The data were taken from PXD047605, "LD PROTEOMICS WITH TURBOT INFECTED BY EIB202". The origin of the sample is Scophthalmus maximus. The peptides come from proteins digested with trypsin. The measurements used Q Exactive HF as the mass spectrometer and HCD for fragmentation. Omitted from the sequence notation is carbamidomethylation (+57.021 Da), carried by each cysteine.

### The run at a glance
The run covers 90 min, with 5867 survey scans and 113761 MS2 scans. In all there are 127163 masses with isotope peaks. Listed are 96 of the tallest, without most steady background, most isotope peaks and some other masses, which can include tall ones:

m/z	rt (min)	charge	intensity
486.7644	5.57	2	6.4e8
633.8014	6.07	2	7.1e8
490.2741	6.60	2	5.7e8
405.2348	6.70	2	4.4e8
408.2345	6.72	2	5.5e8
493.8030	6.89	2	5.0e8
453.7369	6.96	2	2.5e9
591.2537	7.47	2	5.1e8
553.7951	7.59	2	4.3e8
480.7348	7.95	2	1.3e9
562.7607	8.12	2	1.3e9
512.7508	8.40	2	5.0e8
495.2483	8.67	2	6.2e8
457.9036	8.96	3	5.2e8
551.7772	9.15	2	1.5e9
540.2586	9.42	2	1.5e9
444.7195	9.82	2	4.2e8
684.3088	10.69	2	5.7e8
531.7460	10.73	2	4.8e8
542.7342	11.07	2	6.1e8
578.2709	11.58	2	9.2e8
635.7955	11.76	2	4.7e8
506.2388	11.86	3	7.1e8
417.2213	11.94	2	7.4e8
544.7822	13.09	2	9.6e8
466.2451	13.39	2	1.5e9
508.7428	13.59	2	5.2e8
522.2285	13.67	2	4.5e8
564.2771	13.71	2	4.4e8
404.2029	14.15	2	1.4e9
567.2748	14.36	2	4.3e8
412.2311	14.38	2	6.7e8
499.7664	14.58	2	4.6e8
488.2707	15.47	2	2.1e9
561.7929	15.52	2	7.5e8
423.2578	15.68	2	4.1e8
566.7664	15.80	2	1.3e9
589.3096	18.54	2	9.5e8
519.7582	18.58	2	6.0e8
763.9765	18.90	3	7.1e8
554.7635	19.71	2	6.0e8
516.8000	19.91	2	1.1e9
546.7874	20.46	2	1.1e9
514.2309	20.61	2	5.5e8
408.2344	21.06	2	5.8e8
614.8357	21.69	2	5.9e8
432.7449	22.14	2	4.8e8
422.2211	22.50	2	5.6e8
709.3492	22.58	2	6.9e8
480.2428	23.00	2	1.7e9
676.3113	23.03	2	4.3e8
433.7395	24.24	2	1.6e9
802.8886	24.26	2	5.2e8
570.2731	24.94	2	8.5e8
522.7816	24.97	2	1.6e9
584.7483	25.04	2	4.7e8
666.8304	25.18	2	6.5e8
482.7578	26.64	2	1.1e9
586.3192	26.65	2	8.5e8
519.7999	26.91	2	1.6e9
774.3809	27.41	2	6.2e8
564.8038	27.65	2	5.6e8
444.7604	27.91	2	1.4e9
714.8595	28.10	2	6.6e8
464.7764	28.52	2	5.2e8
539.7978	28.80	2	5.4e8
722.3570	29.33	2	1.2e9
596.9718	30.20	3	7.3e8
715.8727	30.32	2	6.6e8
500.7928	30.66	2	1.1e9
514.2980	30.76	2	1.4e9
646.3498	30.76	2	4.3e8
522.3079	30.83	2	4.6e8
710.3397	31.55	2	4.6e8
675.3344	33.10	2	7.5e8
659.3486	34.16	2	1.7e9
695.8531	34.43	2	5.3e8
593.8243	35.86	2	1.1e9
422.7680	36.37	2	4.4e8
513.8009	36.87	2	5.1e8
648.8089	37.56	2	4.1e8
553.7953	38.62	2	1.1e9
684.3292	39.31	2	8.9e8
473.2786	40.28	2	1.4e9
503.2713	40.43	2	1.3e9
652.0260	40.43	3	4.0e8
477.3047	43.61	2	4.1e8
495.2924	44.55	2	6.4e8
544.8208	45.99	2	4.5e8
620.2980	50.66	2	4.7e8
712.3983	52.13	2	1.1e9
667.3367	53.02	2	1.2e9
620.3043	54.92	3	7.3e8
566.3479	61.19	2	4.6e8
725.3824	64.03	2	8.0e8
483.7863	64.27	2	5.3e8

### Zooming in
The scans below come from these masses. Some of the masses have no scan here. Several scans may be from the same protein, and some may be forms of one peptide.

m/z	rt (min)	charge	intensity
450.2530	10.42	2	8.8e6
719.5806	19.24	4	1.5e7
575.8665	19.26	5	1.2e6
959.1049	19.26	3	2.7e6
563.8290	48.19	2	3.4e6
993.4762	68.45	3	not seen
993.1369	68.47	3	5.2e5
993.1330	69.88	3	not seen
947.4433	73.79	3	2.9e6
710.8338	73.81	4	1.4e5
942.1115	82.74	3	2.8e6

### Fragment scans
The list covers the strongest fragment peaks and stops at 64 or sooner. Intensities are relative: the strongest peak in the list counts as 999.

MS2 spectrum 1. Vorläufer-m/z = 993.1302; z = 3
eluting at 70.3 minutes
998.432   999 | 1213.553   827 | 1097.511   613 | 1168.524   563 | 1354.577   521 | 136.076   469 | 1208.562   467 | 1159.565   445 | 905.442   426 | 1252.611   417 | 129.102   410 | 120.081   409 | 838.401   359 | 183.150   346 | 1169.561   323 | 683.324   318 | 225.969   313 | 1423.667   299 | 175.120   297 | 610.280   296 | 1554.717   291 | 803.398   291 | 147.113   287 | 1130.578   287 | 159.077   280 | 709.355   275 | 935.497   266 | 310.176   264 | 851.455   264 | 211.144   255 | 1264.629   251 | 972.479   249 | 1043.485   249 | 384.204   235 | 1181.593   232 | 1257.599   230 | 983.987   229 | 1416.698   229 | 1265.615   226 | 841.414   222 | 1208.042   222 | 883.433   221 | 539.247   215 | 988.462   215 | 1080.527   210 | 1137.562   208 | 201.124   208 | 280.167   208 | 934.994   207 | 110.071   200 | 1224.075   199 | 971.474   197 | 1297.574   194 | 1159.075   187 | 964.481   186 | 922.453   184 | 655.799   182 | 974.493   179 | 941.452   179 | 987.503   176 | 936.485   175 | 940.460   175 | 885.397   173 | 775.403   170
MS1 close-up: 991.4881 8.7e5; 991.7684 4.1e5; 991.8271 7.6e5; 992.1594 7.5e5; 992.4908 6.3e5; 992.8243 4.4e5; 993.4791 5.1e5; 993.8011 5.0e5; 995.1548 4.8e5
Explained peaks: {"imm. H": 110.07, "y(1)-H2O+": 129.10, "imm. Y": 136.08, "y(1)+": 147.11, "b(2)+": 159.08, "int. IP-CO": 183.15, "int. IS": 201.12, "int. IP": 211.14, "y(2)+": 310.18, "y(4)+": 539.25, "y(5)+": 610.28, "b(13)++": 655.80, "y(6)+": 709.36, "b(16)-H2O++": 803.40, "y(7)+": 838.40, "b(18)++": 905.44, "y(18)-NH3++": 988.46, "y(8)+": 998.43, "y(9)+": 1097.51, "y(10)+": 1168.52, "b(12)+": 1213.55, "y(22)++": 1224.08, "y(11)+": 1297.57, "y(12)+": 1354.58, "b(14)+": 1423.67, "y(14)+": 1554.72}
Sequences that fit:
* SASN[Deamidated]GIPYHGEVPISLGEAVCEVANDYK, probability 0.90
Protein: Spectrin beta chain (F2P81_008765, A0A6A4T577)

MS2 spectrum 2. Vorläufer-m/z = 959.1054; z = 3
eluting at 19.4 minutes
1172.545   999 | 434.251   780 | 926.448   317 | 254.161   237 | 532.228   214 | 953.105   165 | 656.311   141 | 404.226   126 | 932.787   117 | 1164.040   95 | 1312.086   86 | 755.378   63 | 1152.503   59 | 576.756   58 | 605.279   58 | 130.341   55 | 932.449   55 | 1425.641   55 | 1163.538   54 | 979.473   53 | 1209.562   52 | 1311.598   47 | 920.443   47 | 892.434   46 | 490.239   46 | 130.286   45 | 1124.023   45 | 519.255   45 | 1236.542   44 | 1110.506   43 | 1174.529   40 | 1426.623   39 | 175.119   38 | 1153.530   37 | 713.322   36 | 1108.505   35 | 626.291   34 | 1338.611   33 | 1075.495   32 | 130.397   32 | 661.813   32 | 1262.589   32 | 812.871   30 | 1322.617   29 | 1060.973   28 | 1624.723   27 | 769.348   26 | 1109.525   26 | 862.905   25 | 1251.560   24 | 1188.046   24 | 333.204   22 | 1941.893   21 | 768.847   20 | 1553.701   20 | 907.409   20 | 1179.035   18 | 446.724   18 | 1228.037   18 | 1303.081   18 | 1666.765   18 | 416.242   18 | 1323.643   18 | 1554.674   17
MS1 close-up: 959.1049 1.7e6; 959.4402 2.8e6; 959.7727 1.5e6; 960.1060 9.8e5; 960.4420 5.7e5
Explained peaks: {"y(1)+": 175.12, "b(2)+": 254.16, "b(3)-H2O+": 333.20, "y(4)+": 404.23, "b(4)-H3PO4+": 434.25, "y(8)++": 446.72, "y(9)++": 490.24, "y(5)+": 519.26, "b(4)+": 532.23, "b(10)++": 576.76, "y(11)++": 605.28, "b(11)++": 626.29, "y(6)+": 656.31, "b(12)++": 661.81, "y(13)++": 713.32, "y(7)+": 755.38, "y(14)-NH3++": 768.85, "b(14)++": 769.35, "y(15)++": 812.87, "y(8)+": 892.43, "precursor-H3PO4+++": 926.45, "precursor-H2O+++": 953.11, "y(9)+": 979.47, "b(19)++": 1060.97, "y(20)++": 1075.50, "y(10)+": 1108.51, "b(20)++": 1110.51, "y(21)++": 1124.02, "b(10)+": 1152.50, "y(22)-H2O++": 1163.54, "y(22)-NH3++": 1164.04, "y(22)++": 1172.55, "b(21)++": 1179.04, "y(11)+": 1209.56, "b(22)-NH3++": 1228.04, "b(22)++": 1236.54, "b(11)+": 1251.56, "y(24)-H3PO4++": 1262.59, "y(24)-NH3++": 1303.08, "y(24)++": 1311.60, "b(12)+": 1322.62, "y(12)+": 1338.61, "y(13)+": 1425.64, "y(14)+": 1553.70, "y(15)+": 1624.72, "b(15)+": 1666.77}
Sequences that fit:
* RPPT[Phospho]PPPAEEVAQSETESHVHDSAAR, probability 0.95
Protein: Spectrin beta chain (F2P81_008765, A0A6A4T577)

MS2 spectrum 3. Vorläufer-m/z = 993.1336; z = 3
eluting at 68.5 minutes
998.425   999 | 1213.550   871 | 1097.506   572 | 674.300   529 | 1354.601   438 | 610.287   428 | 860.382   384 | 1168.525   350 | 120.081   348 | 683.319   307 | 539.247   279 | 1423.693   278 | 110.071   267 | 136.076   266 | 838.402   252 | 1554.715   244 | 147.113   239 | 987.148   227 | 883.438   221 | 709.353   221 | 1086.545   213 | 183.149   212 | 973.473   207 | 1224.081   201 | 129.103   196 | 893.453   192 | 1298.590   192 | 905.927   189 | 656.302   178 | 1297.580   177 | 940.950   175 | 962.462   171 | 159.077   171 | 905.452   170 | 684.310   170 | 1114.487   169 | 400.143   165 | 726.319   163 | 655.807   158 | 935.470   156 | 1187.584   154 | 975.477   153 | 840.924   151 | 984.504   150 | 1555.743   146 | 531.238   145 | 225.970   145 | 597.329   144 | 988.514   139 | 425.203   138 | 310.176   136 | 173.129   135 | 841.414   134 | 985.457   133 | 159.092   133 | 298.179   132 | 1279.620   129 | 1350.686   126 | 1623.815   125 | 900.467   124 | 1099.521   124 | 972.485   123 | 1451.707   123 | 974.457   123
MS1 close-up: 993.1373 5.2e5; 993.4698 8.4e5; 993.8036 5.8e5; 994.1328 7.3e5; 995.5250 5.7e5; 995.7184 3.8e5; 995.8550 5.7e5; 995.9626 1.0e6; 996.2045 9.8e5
The same precursor as scan 1, but 2 min earlier. The peaks in common include that scan's y(7)+, y(8)+, y(9)+, y(10)+, y(11)+, y(12)+, y(14)+ and y(22)++.
Explained peaks: {"imm. H": 110.07, "y(1)-H2O+": 129.10, "imm. Y": 136.08, "y(1)+": 147.11, "b(2)+": 159.08, "int. PIS": 298.18, "y(2)+": 310.18, "b(5)-H2O+": 400.14, "y(3)+": 425.20, "b(6)+": 531.24, "y(4)+": 539.25, "int. PISLGE": 597.33, "y(5)+": 610.29, "b(13)++": 655.81, "int. PYHGEV": 683.32, "y(6)+": 709.35, "y(7)+": 838.40, "b(17)++": 840.92, "b(18)++": 905.45, "b(19)++": 940.95, "b(10)+": 985.46, "precursor-H2O+++": 987.15, "y(8)+": 998.43, "y(9)+": 1097.51, "b(11)+": 1114.49, "y(10)+": 1168.53, "b(12)+": 1213.55, "y(22)++": 1224.08, "y(11)+": 1297.58, "y(11)+ isotope": 1298.59, "y(12)+": 1354.60, "b(14)+": 1423.69, "y(14)+": 1554.72, "b(16)+": 1623.82}
Sequences that fit:
* SASN[Deamidated]GIPYHGEVPISLGEAVCEVANDYK, probability 0.95
Protein: Spectrin beta chain (F2P81_008765, A0A6A4T577)

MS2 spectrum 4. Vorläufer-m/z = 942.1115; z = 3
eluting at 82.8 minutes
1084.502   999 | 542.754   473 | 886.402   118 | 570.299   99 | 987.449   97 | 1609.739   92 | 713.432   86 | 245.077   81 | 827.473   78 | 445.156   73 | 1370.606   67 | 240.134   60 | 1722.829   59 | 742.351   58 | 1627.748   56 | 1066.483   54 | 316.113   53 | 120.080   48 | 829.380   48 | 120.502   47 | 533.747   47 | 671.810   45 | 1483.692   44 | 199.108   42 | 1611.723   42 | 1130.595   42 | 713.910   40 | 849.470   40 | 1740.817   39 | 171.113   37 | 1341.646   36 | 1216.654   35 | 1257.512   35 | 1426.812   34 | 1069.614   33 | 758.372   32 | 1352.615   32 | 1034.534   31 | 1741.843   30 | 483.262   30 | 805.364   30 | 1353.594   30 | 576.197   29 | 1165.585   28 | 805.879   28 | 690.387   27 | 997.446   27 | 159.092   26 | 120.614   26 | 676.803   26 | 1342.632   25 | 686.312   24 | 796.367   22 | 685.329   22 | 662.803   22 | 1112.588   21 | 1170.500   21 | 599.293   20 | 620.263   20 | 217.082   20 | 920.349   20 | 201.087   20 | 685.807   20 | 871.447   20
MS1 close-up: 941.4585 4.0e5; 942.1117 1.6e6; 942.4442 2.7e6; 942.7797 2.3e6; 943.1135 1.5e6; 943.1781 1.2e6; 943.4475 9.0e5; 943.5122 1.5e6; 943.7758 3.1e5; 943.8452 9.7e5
Explained peaks: {"imm. W": 159.09, "int. LG": 171.11, "int. PT": 199.11, "int. EA": 201.09, "a(2)+": 217.08, "b(2)+": 245.08, "b(3)+": 316.11, "b(4)+": 445.16, "y(5)+": 483.26, "y(12)-H2O++": 533.75, "y(12)++": 542.75, "y(6)+": 570.30, "b(5)+": 576.20, "y(13)++": 599.29, "b(11)-H2O++": 620.26, "y(15)-NH3++": 662.80, "b(12)-H2O++": 676.80, "y(7)+": 685.33, "b(12)++": 685.81, "b(12)++ isotope": 686.31, "y(8)+": 742.35, "b(15)-H2O++": 805.36, "y(9)+": 829.38, "y(10)+": 886.40, "b(8)+": 920.35, "y(11)+": 987.45, "y(12)-H2O+": 1066.48, "y(12)+": 1084.50, "b(10)+": 1170.50, "b(11)+": 1257.51, "y(15)+": 1341.65, "b(12)+": 1370.61, "b(13)+": 1483.69, "b(15)-H2O+": 1609.74, "b(15)+": 1627.75, "b(16)-H2O+": 1722.83, "b(16)+": 1740.82}
Sequences that fit:
* DEAEMSAWIHSILGSIPTGSGDSPGGPR, probability 0.99
Protein: Spectrin beta chain (F2P81_008765, A0A6A4T577)

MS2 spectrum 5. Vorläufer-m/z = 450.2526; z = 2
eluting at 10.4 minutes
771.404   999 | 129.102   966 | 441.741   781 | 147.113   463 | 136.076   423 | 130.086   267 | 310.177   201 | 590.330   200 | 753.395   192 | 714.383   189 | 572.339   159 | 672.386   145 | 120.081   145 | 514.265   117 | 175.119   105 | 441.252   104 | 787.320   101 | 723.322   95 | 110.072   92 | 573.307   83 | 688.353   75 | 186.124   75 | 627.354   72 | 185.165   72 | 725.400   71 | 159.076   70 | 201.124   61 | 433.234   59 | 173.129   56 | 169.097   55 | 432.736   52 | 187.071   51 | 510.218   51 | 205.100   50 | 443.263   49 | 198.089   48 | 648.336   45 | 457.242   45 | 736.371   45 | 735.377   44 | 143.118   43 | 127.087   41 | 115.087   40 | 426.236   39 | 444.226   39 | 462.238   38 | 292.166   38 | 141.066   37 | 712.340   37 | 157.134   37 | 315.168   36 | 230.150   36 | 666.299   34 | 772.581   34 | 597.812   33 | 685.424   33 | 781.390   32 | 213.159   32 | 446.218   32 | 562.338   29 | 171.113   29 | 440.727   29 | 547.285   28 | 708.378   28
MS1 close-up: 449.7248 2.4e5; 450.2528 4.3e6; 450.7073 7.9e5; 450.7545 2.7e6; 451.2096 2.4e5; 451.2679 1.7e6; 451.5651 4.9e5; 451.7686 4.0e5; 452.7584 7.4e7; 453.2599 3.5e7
Explained peaks: {"imm. F": 120.08, "y(1)-H2O+": 129.10, "y(1)-NH3+": 130.09, "imm. Y": 136.08, "int. LG-CO": 143.12, "y(1)+": 147.11, "b(2)-NH3+": 169.10, "int. LG": 171.11, "int. SL-CO": 173.13, "b(2)+": 186.12, "int. SL": 201.12, "y(2)-H2O+": 292.17, "y(2)+": 310.18, "int. GSLG": 315.17, "b(5)-NH3+": 426.24, "precursor-H2O++": 441.25, "precursor-NH3++": 441.74, "b(5)+": 443.26, "y(3)+": 457.24, "y(4)+": 514.27, "a(6)+": 562.34, "b(6)-NH3+": 573.31, "b(6)+": 590.33, "y(5)+": 627.35, "y(6)+": 714.38, "a(7)+": 725.40, "b(7)-H2O+": 735.38, "b(7)-NH3+": 736.37, "b(7)+": 753.40, "y(7)+": 771.40}
Sequences that fit:
* KGSLGFYK, probability 0.99
Protein: Spectrin beta chain (F2P81_008765, A0A6A4T577)

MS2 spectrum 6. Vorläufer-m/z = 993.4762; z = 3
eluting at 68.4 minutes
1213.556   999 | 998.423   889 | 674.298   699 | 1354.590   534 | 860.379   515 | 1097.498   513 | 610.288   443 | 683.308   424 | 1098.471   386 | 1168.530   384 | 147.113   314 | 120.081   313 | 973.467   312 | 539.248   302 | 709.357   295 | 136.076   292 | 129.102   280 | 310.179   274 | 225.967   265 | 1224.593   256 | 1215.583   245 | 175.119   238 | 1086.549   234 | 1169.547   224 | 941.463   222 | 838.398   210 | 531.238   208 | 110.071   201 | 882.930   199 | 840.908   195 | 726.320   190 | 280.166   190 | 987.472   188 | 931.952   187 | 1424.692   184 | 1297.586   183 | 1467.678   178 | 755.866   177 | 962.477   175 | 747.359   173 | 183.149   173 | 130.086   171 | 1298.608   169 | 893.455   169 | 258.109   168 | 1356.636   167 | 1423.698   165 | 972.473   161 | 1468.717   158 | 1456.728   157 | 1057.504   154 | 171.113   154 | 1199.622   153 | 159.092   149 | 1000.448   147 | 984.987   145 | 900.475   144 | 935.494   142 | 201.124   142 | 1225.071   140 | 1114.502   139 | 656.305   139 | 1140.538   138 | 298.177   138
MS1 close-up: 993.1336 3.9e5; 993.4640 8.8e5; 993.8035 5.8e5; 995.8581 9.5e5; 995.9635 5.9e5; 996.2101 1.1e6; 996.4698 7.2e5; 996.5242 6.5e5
Explained peaks: {"imm. H": 110.07, "y(1)-H2O+": 129.10, "y(1)-NH3+": 130.09, "imm. Y": 136.08, "y(1)+": 147.11, "int. GI": 171.11, "int. IS": 201.12, "int. GEA": 258.11, "int. PIS-H2O": 280.17, "int. PIS": 298.18, "y(2)+": 310.18, "b(6)+": 531.24, "y(4)+": 539.25, "y(5)+": 610.29, "y(6)+": 709.36, "b(15)-NH3++": 747.36, "b(15)++": 755.87, "y(7)+": 838.40, "b(17)++": 840.91, "y(16)++": 882.93, "b(19)-H2O++": 931.95, "precursor-NH3+++": 987.47, "y(8)+": 998.42, "y(9)+": 1097.50, "b(11)+": 1114.50, "y(10)+": 1168.53, "b(12)+": 1213.56, "y(22)-NH3++": 1215.58, "y(11)+": 1297.59, "y(12)+": 1354.59, "b(14)+": 1423.70, "b(14)+ isotope": 1424.69, "y(13)+": 1467.68}
Sequences that fit:
* SASN[Deamidated]GIPYHGEVPISLGEAVCEVANDYK at M+1, probability 0.90
Protein: Spectrin beta chain (F2P81_008765, A0A6A4T577)

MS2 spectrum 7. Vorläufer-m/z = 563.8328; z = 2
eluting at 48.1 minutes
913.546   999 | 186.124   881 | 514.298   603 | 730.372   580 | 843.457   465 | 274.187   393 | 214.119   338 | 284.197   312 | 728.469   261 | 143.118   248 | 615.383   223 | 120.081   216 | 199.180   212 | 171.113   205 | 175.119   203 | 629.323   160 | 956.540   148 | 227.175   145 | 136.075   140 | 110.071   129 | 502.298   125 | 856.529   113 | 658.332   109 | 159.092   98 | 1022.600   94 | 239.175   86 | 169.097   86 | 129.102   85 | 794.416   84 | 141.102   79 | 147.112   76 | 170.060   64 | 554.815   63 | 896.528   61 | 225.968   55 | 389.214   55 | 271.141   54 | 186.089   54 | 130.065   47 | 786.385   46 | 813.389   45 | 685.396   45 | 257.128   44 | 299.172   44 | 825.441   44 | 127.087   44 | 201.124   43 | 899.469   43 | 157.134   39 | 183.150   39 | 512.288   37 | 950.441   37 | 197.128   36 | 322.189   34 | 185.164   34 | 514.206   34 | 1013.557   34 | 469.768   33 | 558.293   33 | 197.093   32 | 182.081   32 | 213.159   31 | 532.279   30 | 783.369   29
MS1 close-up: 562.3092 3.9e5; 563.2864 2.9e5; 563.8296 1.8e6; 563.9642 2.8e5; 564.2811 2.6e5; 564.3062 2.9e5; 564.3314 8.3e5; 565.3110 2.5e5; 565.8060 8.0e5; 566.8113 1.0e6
Explained peaks: {"y(1)+": 175.12, "int. GQ": 186.09, "a(2)+": 186.12, "b(2)-NH3+": 197.09, "int. LI-CO": 199.18, "b(2)+": 214.12, "int. LI": 227.18, "b(3)+": 271.14, "y(2)+": 274.19, "int. GQL": 299.17, "y(3)+": 389.21, "y(4)+": 502.30, "b(5)+": 512.29, "y(5)+": 615.38, "y(6)+": 728.47, "y(7)+": 856.53, "y(8)-NH3+": 896.53, "y(8)+": 913.55}
Sequences that fit:
* NVGQLILDVR, probability 0.99
Protein: Putative suppressor of SWI4 1-like (SMAX5B_020864, A0A2U9CR69)
Another precursor seems to contribute: GLLITDPIER, 2+, precursor 563.83. Ions: b(2)+ 171.11, b(3)+ 284.20, y(4)+ 514.30, y(5)+ 629.32, y(6)+ 730.37, y(7)+ 843.46, y(8)+ 956.54

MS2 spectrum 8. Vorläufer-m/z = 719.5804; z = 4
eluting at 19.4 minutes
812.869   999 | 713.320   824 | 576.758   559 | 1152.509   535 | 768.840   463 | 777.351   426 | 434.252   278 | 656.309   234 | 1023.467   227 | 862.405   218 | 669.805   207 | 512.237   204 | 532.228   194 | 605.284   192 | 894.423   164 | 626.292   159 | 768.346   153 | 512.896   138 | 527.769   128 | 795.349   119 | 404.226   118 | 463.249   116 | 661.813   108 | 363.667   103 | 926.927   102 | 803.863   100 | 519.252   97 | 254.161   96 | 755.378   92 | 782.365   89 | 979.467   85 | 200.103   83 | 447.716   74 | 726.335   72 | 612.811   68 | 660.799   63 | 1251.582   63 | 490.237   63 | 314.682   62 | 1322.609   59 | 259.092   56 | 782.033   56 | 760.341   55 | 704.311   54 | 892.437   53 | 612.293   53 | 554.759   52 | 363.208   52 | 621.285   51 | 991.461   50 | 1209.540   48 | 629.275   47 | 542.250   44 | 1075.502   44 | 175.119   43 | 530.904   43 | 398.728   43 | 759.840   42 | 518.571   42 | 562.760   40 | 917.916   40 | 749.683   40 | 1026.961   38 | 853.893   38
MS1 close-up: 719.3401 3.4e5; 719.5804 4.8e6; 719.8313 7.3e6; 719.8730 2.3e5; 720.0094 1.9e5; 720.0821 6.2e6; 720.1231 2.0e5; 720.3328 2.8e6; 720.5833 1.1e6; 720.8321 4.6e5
The same neutral mass as scan 2, at another charge and at about the same time. The peaks in common include scan 2's y(7)+, y(8)+, y(9)+, y(9)++, y(11)++, y(13)++, y(15)++ and y(20)++.
Explained peaks: {"y(1)+": 175.12, "int. AQ": 200.10, "b(2)+": 254.16, "int. EE": 259.09, "b(6)-H3PO4++": 314.68, "b(7)-H3PO4++": 363.21, "b(6)++": 363.67, "b(8)-H3PO4++": 398.73, "y(4)+": 404.23, "b(4)-H3PO4+": 434.25, "b(8)++": 447.72, "b(9)-H3PO4++": 463.25, "y(9)++": 490.24, "b(9)++": 512.24, "y(14)+++": 518.57, "y(5)+": 519.25, "b(10)-H3PO4++": 527.77, "b(4)+": 532.23, "y(15)+++": 542.25, "y(10)++": 554.76, "b(10)++": 576.76, "y(11)++": 605.28, "int. PPPAEE": 621.29, "b(11)++": 626.29, "b(5)+": 629.28, "y(6)+": 656.31, "y(12)-H2O++": 660.80, "b(12)++": 661.81, "y(12)++": 669.81, "y(13)-H2O++": 704.31, "y(13)++": 713.32, "b(6)+": 726.34, "y(21)+++": 749.68, "y(7)+": 755.38, "b(14)-H2O++": 760.34, "y(14)-H2O++": 768.35, "y(14)-NH3++": 768.84, "y(14)++": 777.35, "y(22)+++": 782.03, "y(22)+++ isotope": 782.37, "y(15)-H2O++": 803.86, "y(15)++": 812.87, "y(16)-NH3++": 853.89, "y(16)++": 862.41, "y(8)+": 892.44, "b(8)+": 894.42, "y(17)-H2O++": 917.92, "y(17)++": 926.93, "y(9)+": 979.47, "b(9)+": 1023.47, "y(19)++": 1026.96, "y(20)++": 1075.50, "b(10)+": 1152.51, "b(11)+": 1251.58, "b(12)+": 1322.61}
Sequences that fit:
* RPPT[Phospho]PPPAEEVAQSETESHVHDSAAR, probability 0.95
Protein: Spectrin beta chain (F2P81_008765, A0A6A4T577)

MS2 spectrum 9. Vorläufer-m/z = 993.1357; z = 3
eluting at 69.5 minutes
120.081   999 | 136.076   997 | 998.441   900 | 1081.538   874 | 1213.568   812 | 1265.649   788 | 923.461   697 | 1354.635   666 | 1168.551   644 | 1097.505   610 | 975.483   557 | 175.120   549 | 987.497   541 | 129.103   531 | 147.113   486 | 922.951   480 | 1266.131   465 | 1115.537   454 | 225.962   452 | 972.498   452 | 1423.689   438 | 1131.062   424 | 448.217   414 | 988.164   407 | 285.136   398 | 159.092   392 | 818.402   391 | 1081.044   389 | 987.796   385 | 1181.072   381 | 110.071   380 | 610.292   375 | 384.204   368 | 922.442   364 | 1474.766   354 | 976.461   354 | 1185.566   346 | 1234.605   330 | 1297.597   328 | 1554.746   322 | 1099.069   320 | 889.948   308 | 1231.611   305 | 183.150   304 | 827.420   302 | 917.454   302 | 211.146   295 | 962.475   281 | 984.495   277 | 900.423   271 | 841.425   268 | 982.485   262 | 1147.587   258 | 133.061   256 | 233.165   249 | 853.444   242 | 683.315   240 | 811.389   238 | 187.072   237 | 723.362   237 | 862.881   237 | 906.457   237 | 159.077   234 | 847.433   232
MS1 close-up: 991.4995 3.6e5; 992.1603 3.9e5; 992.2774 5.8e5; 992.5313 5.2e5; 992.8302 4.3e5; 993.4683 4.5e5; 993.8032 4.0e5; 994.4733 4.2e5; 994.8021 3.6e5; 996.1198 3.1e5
The same precursor as scan 3. The peaks in common include scan 3's b(14)+, y(1)+, y(5)+, y(8)+, y(9)+, y(10)+, y(11)+ and y(14)+.
Explained peaks: {"imm. H": 110.07, "y(1)-H2O+": 129.10, "imm. Y": 136.08, "y(1)+": 147.11, "b(2)+": 159.08, "y(5)+": 610.29, "y(17)-H2O++": 923.46, "y(8)+": 998.44, "y(9)+": 1097.51, "y(10)+": 1168.55, "a(12)+": 1185.57, "b(12)+": 1213.57, "y(11)+": 1297.60, "y(12)+": 1354.64, "b(14)+": 1423.69, "y(14)+": 1554.75}
Sequences that fit:
* SASN[Deamidated]GIPYHGEVPISLGEAVCEVANDYK, probability 0.90
Protein: Spectrin beta chain (F2P81_008765, A0A6A4T577)

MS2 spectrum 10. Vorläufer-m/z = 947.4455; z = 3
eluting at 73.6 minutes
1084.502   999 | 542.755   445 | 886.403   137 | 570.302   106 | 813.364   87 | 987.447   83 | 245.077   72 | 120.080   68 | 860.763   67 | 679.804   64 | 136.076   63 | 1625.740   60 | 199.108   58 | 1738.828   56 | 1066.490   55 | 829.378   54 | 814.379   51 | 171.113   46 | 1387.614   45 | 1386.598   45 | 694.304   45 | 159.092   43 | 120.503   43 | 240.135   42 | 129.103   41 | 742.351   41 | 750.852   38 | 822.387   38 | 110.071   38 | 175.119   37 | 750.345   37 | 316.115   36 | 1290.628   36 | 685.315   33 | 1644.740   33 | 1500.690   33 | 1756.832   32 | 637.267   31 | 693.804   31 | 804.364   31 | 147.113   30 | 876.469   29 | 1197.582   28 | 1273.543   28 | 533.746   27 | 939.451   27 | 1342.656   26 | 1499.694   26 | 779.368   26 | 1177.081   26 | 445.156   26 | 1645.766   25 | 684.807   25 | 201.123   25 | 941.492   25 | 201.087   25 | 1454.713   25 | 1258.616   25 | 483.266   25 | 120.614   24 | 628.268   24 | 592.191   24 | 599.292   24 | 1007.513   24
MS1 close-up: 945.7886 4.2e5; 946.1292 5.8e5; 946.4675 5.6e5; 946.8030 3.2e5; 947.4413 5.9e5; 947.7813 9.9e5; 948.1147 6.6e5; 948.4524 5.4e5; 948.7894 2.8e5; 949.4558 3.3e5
Against scan 4, this peptide measures about 16.00 Da heavier. The peaks in common include that scan's y(7)+, y(8)+, y(9)+, y(10)+, y(11)+, y(12)+, y(12)++ and y(13)++. Moved by the same mass, divided by the ion's charge: that scan's b(5)+ to 592.19, b(12)+ to 1386.60, b(12)++ to 693.80, b(13)+ to 1499.69, b(16)+ to 1756.83.
Explained peaks: {"imm. H": 110.07, "imm. W": 159.09, "int. LG": 171.11, "y(1)+": 175.12, "int. PT": 199.11, "int. EA": 201.09, "int. SI": 201.12, "b(2)+": 245.08, "b(3)+": 316.12, "b(4)+": 445.16, "y(5)+": 483.27, "y(12)-H2O++": 533.75, "y(12)++": 542.76, "y(6)+": 570.30, "b(5)+": 592.19, "y(13)++": 599.29, "b(11)++": 637.27, "b(12)-H2O++": 684.81, "y(7)+": 685.32, "b(12)++": 693.80, "b(12)++ isotope": 694.30, "y(8)+": 742.35, "b(13)++": 750.35, "b(13)++ isotope": 750.85, "b(15)-H2O++": 813.36, "y(9)+": 829.38, "y(10)+": 886.40, "y(11)+": 987.45, "y(12)-H2O+": 1066.49, "y(12)+": 1084.50, "y(13)+": 1197.58, "b(12)+": 1386.60, "b(12)+ isotope": 1387.61, "y(16)+": 1454.71, "b(13)+": 1499.69, "b(13)+ isotope": 1500.69, "b(15)-H2O+": 1625.74, "b(16)-H2O+": 1738.83, "b(16)+": 1756.83}
Sequences that fit:
* DEAEM[Oxidation]SAWIHSILGSIPTGSGDSPGGPR, probability 0.99
Protein: Spectrin beta chain (F2P81_008765, A0A6A4T577)

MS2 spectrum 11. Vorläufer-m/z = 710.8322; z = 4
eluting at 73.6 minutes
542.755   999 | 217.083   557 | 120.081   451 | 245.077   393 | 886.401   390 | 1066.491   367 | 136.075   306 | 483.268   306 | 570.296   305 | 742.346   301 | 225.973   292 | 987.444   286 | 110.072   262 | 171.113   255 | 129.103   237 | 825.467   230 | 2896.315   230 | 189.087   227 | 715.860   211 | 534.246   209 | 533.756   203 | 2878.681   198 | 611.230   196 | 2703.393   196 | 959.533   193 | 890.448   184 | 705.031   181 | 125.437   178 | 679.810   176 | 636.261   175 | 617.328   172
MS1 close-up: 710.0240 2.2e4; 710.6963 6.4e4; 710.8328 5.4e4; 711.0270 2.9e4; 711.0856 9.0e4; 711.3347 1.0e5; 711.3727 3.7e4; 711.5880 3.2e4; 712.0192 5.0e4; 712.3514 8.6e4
Same neutral mass as scan 10, at another charge and at about the same time. The peaks in common include that scan's b(2)+, y(5)+, y(6)+, y(8)+, y(10)+, y(11)+ and y(12)++.
Explained peaks: {"imm. H": 110.07, "int. LG": 171.11, "a(2)+": 217.08, "b(2)+": 245.08, "y(5)+": 483.27, "y(12)-H2O++": 533.76, "y(12)-NH3++": 534.25, "y(12)++": 542.76, "y(6)+": 570.30, "y(8)+": 742.35, "y(10)+": 886.40, "y(11)+": 987.44, "y(12)-H2O+": 1066.49}
Sequences that fit:
* DEAEM[Oxidation]SAWIHSILGSIPTGSGDSPGGPR, probability 0.90
Protein: Spectrin beta chain (F2P81_008765, A0A6A4T577)

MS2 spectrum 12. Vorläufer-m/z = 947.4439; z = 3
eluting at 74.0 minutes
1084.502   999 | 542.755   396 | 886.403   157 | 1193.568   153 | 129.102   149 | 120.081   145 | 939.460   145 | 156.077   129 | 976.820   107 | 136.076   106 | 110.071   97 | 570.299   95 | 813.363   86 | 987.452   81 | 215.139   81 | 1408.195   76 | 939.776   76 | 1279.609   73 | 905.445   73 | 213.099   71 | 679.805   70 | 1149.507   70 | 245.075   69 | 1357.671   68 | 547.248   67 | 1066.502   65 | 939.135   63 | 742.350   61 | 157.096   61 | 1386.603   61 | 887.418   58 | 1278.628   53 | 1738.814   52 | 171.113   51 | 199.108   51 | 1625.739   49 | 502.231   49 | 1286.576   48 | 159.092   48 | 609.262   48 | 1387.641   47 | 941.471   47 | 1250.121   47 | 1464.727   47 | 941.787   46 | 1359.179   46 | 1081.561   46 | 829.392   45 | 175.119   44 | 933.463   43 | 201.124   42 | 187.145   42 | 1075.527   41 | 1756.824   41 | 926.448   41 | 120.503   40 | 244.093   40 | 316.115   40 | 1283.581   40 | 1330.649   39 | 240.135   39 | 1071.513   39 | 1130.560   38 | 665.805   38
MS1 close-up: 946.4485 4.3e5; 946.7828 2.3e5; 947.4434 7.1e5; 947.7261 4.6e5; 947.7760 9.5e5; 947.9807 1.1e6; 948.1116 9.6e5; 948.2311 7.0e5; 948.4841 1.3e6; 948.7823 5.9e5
Same precursor as scan 10 and at about the same time. Recurring here: scan 10's b(16)+, y(1)+, y(6)+, y(8)+, y(10)+, y(11)+, y(12)+ and y(12)++.
Explained peaks: {"imm. H": 110.07, "imm. W": 159.09, "int. LG": 171.11, "y(1)+": 175.12, "int. PT": 199.11, "int. SI": 201.12, "b(2)+": 245.08, "b(3)+": 316.12, "y(12)++": 542.76, "y(6)+": 570.30, "y(8)+": 742.35, "b(15)-H2O++": 813.36, "y(10)+": 886.40, "y(11)+": 987.45, "y(12)-H2O+": 1066.50, "y(22)++": 1081.56, "y(12)+": 1084.50, "b(12)+": 1386.60, "b(15)-H2O+": 1625.74, "b(16)-H2O+": 1738.81, "b(16)+": 1756.82}
Sequences that fit:
* DEAEM[Oxidation]SAWIHSILGSIPTGSGDSPGGPR, probability 0.90
Protein: Spectrin beta chain (F2P81_008765, A0A6A4T577)

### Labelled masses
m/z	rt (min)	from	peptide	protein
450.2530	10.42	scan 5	KGSLGFYK	Spectrin beta chain (A0A6A4T577)
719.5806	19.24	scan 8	RPPT[Phospho]PPPAEEVAQSETESHVHDSAAR	Spectrin beta chain (A0A6A4T577)
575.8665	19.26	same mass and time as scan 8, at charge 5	RPPT[Phospho]PPPAEEVAQSETESHVHDSAAR	Spectrin beta chain (A0A6A4T577)
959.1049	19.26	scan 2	RPPT[Phospho]PPPAEEVAQSETESHVHDSAAR	Spectrin beta chain (A0A6A4T577)
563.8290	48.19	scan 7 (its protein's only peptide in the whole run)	NVGQLILDVR	Putative suppressor of SWI4 1-like (A0A2U9CR69) (rests on one peptide)
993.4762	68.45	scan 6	SASN[Deamidated]GIPYHGEVPISLGEAVCEVANDYK at M+1	Spectrin beta chain (A0A6A4T577)
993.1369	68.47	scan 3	SASN[Deamidated]GIPYHGEVPISLGEAVCEVANDYK	Spectrin beta chain (A0A6A4T577)
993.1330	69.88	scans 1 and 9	SASN[Deamidated]GIPYHGEVPISLGEAVCEVANDYK	Spectrin beta chain (A0A6A4T577)
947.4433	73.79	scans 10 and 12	DEAEM[Oxidation]SAWIHSILGSIPTGSGDSPGGPR	Spectrin beta chain (A0A6A4T577)
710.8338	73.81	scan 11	DEAEM[Oxidation]SAWIHSILGSIPTGSGDSPGGPR	Spectrin beta chain (A0A6A4T577)
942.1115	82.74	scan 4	DEAEMSAWIHSILGSIPTGSGDSPGGPR	Spectrin beta chain (A0A6A4T577)

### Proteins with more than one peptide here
- Scans 1, 2, 3, 4, 5, 6, 8, 9, 10, 11 and 12: 4 peptides of Spectrin beta chain (F2P81_008765, A0A6A4T577). These scans cover residues 2159-2184, 2280-2287, 2291-2318 and 2340-2367 of its 2411 residues.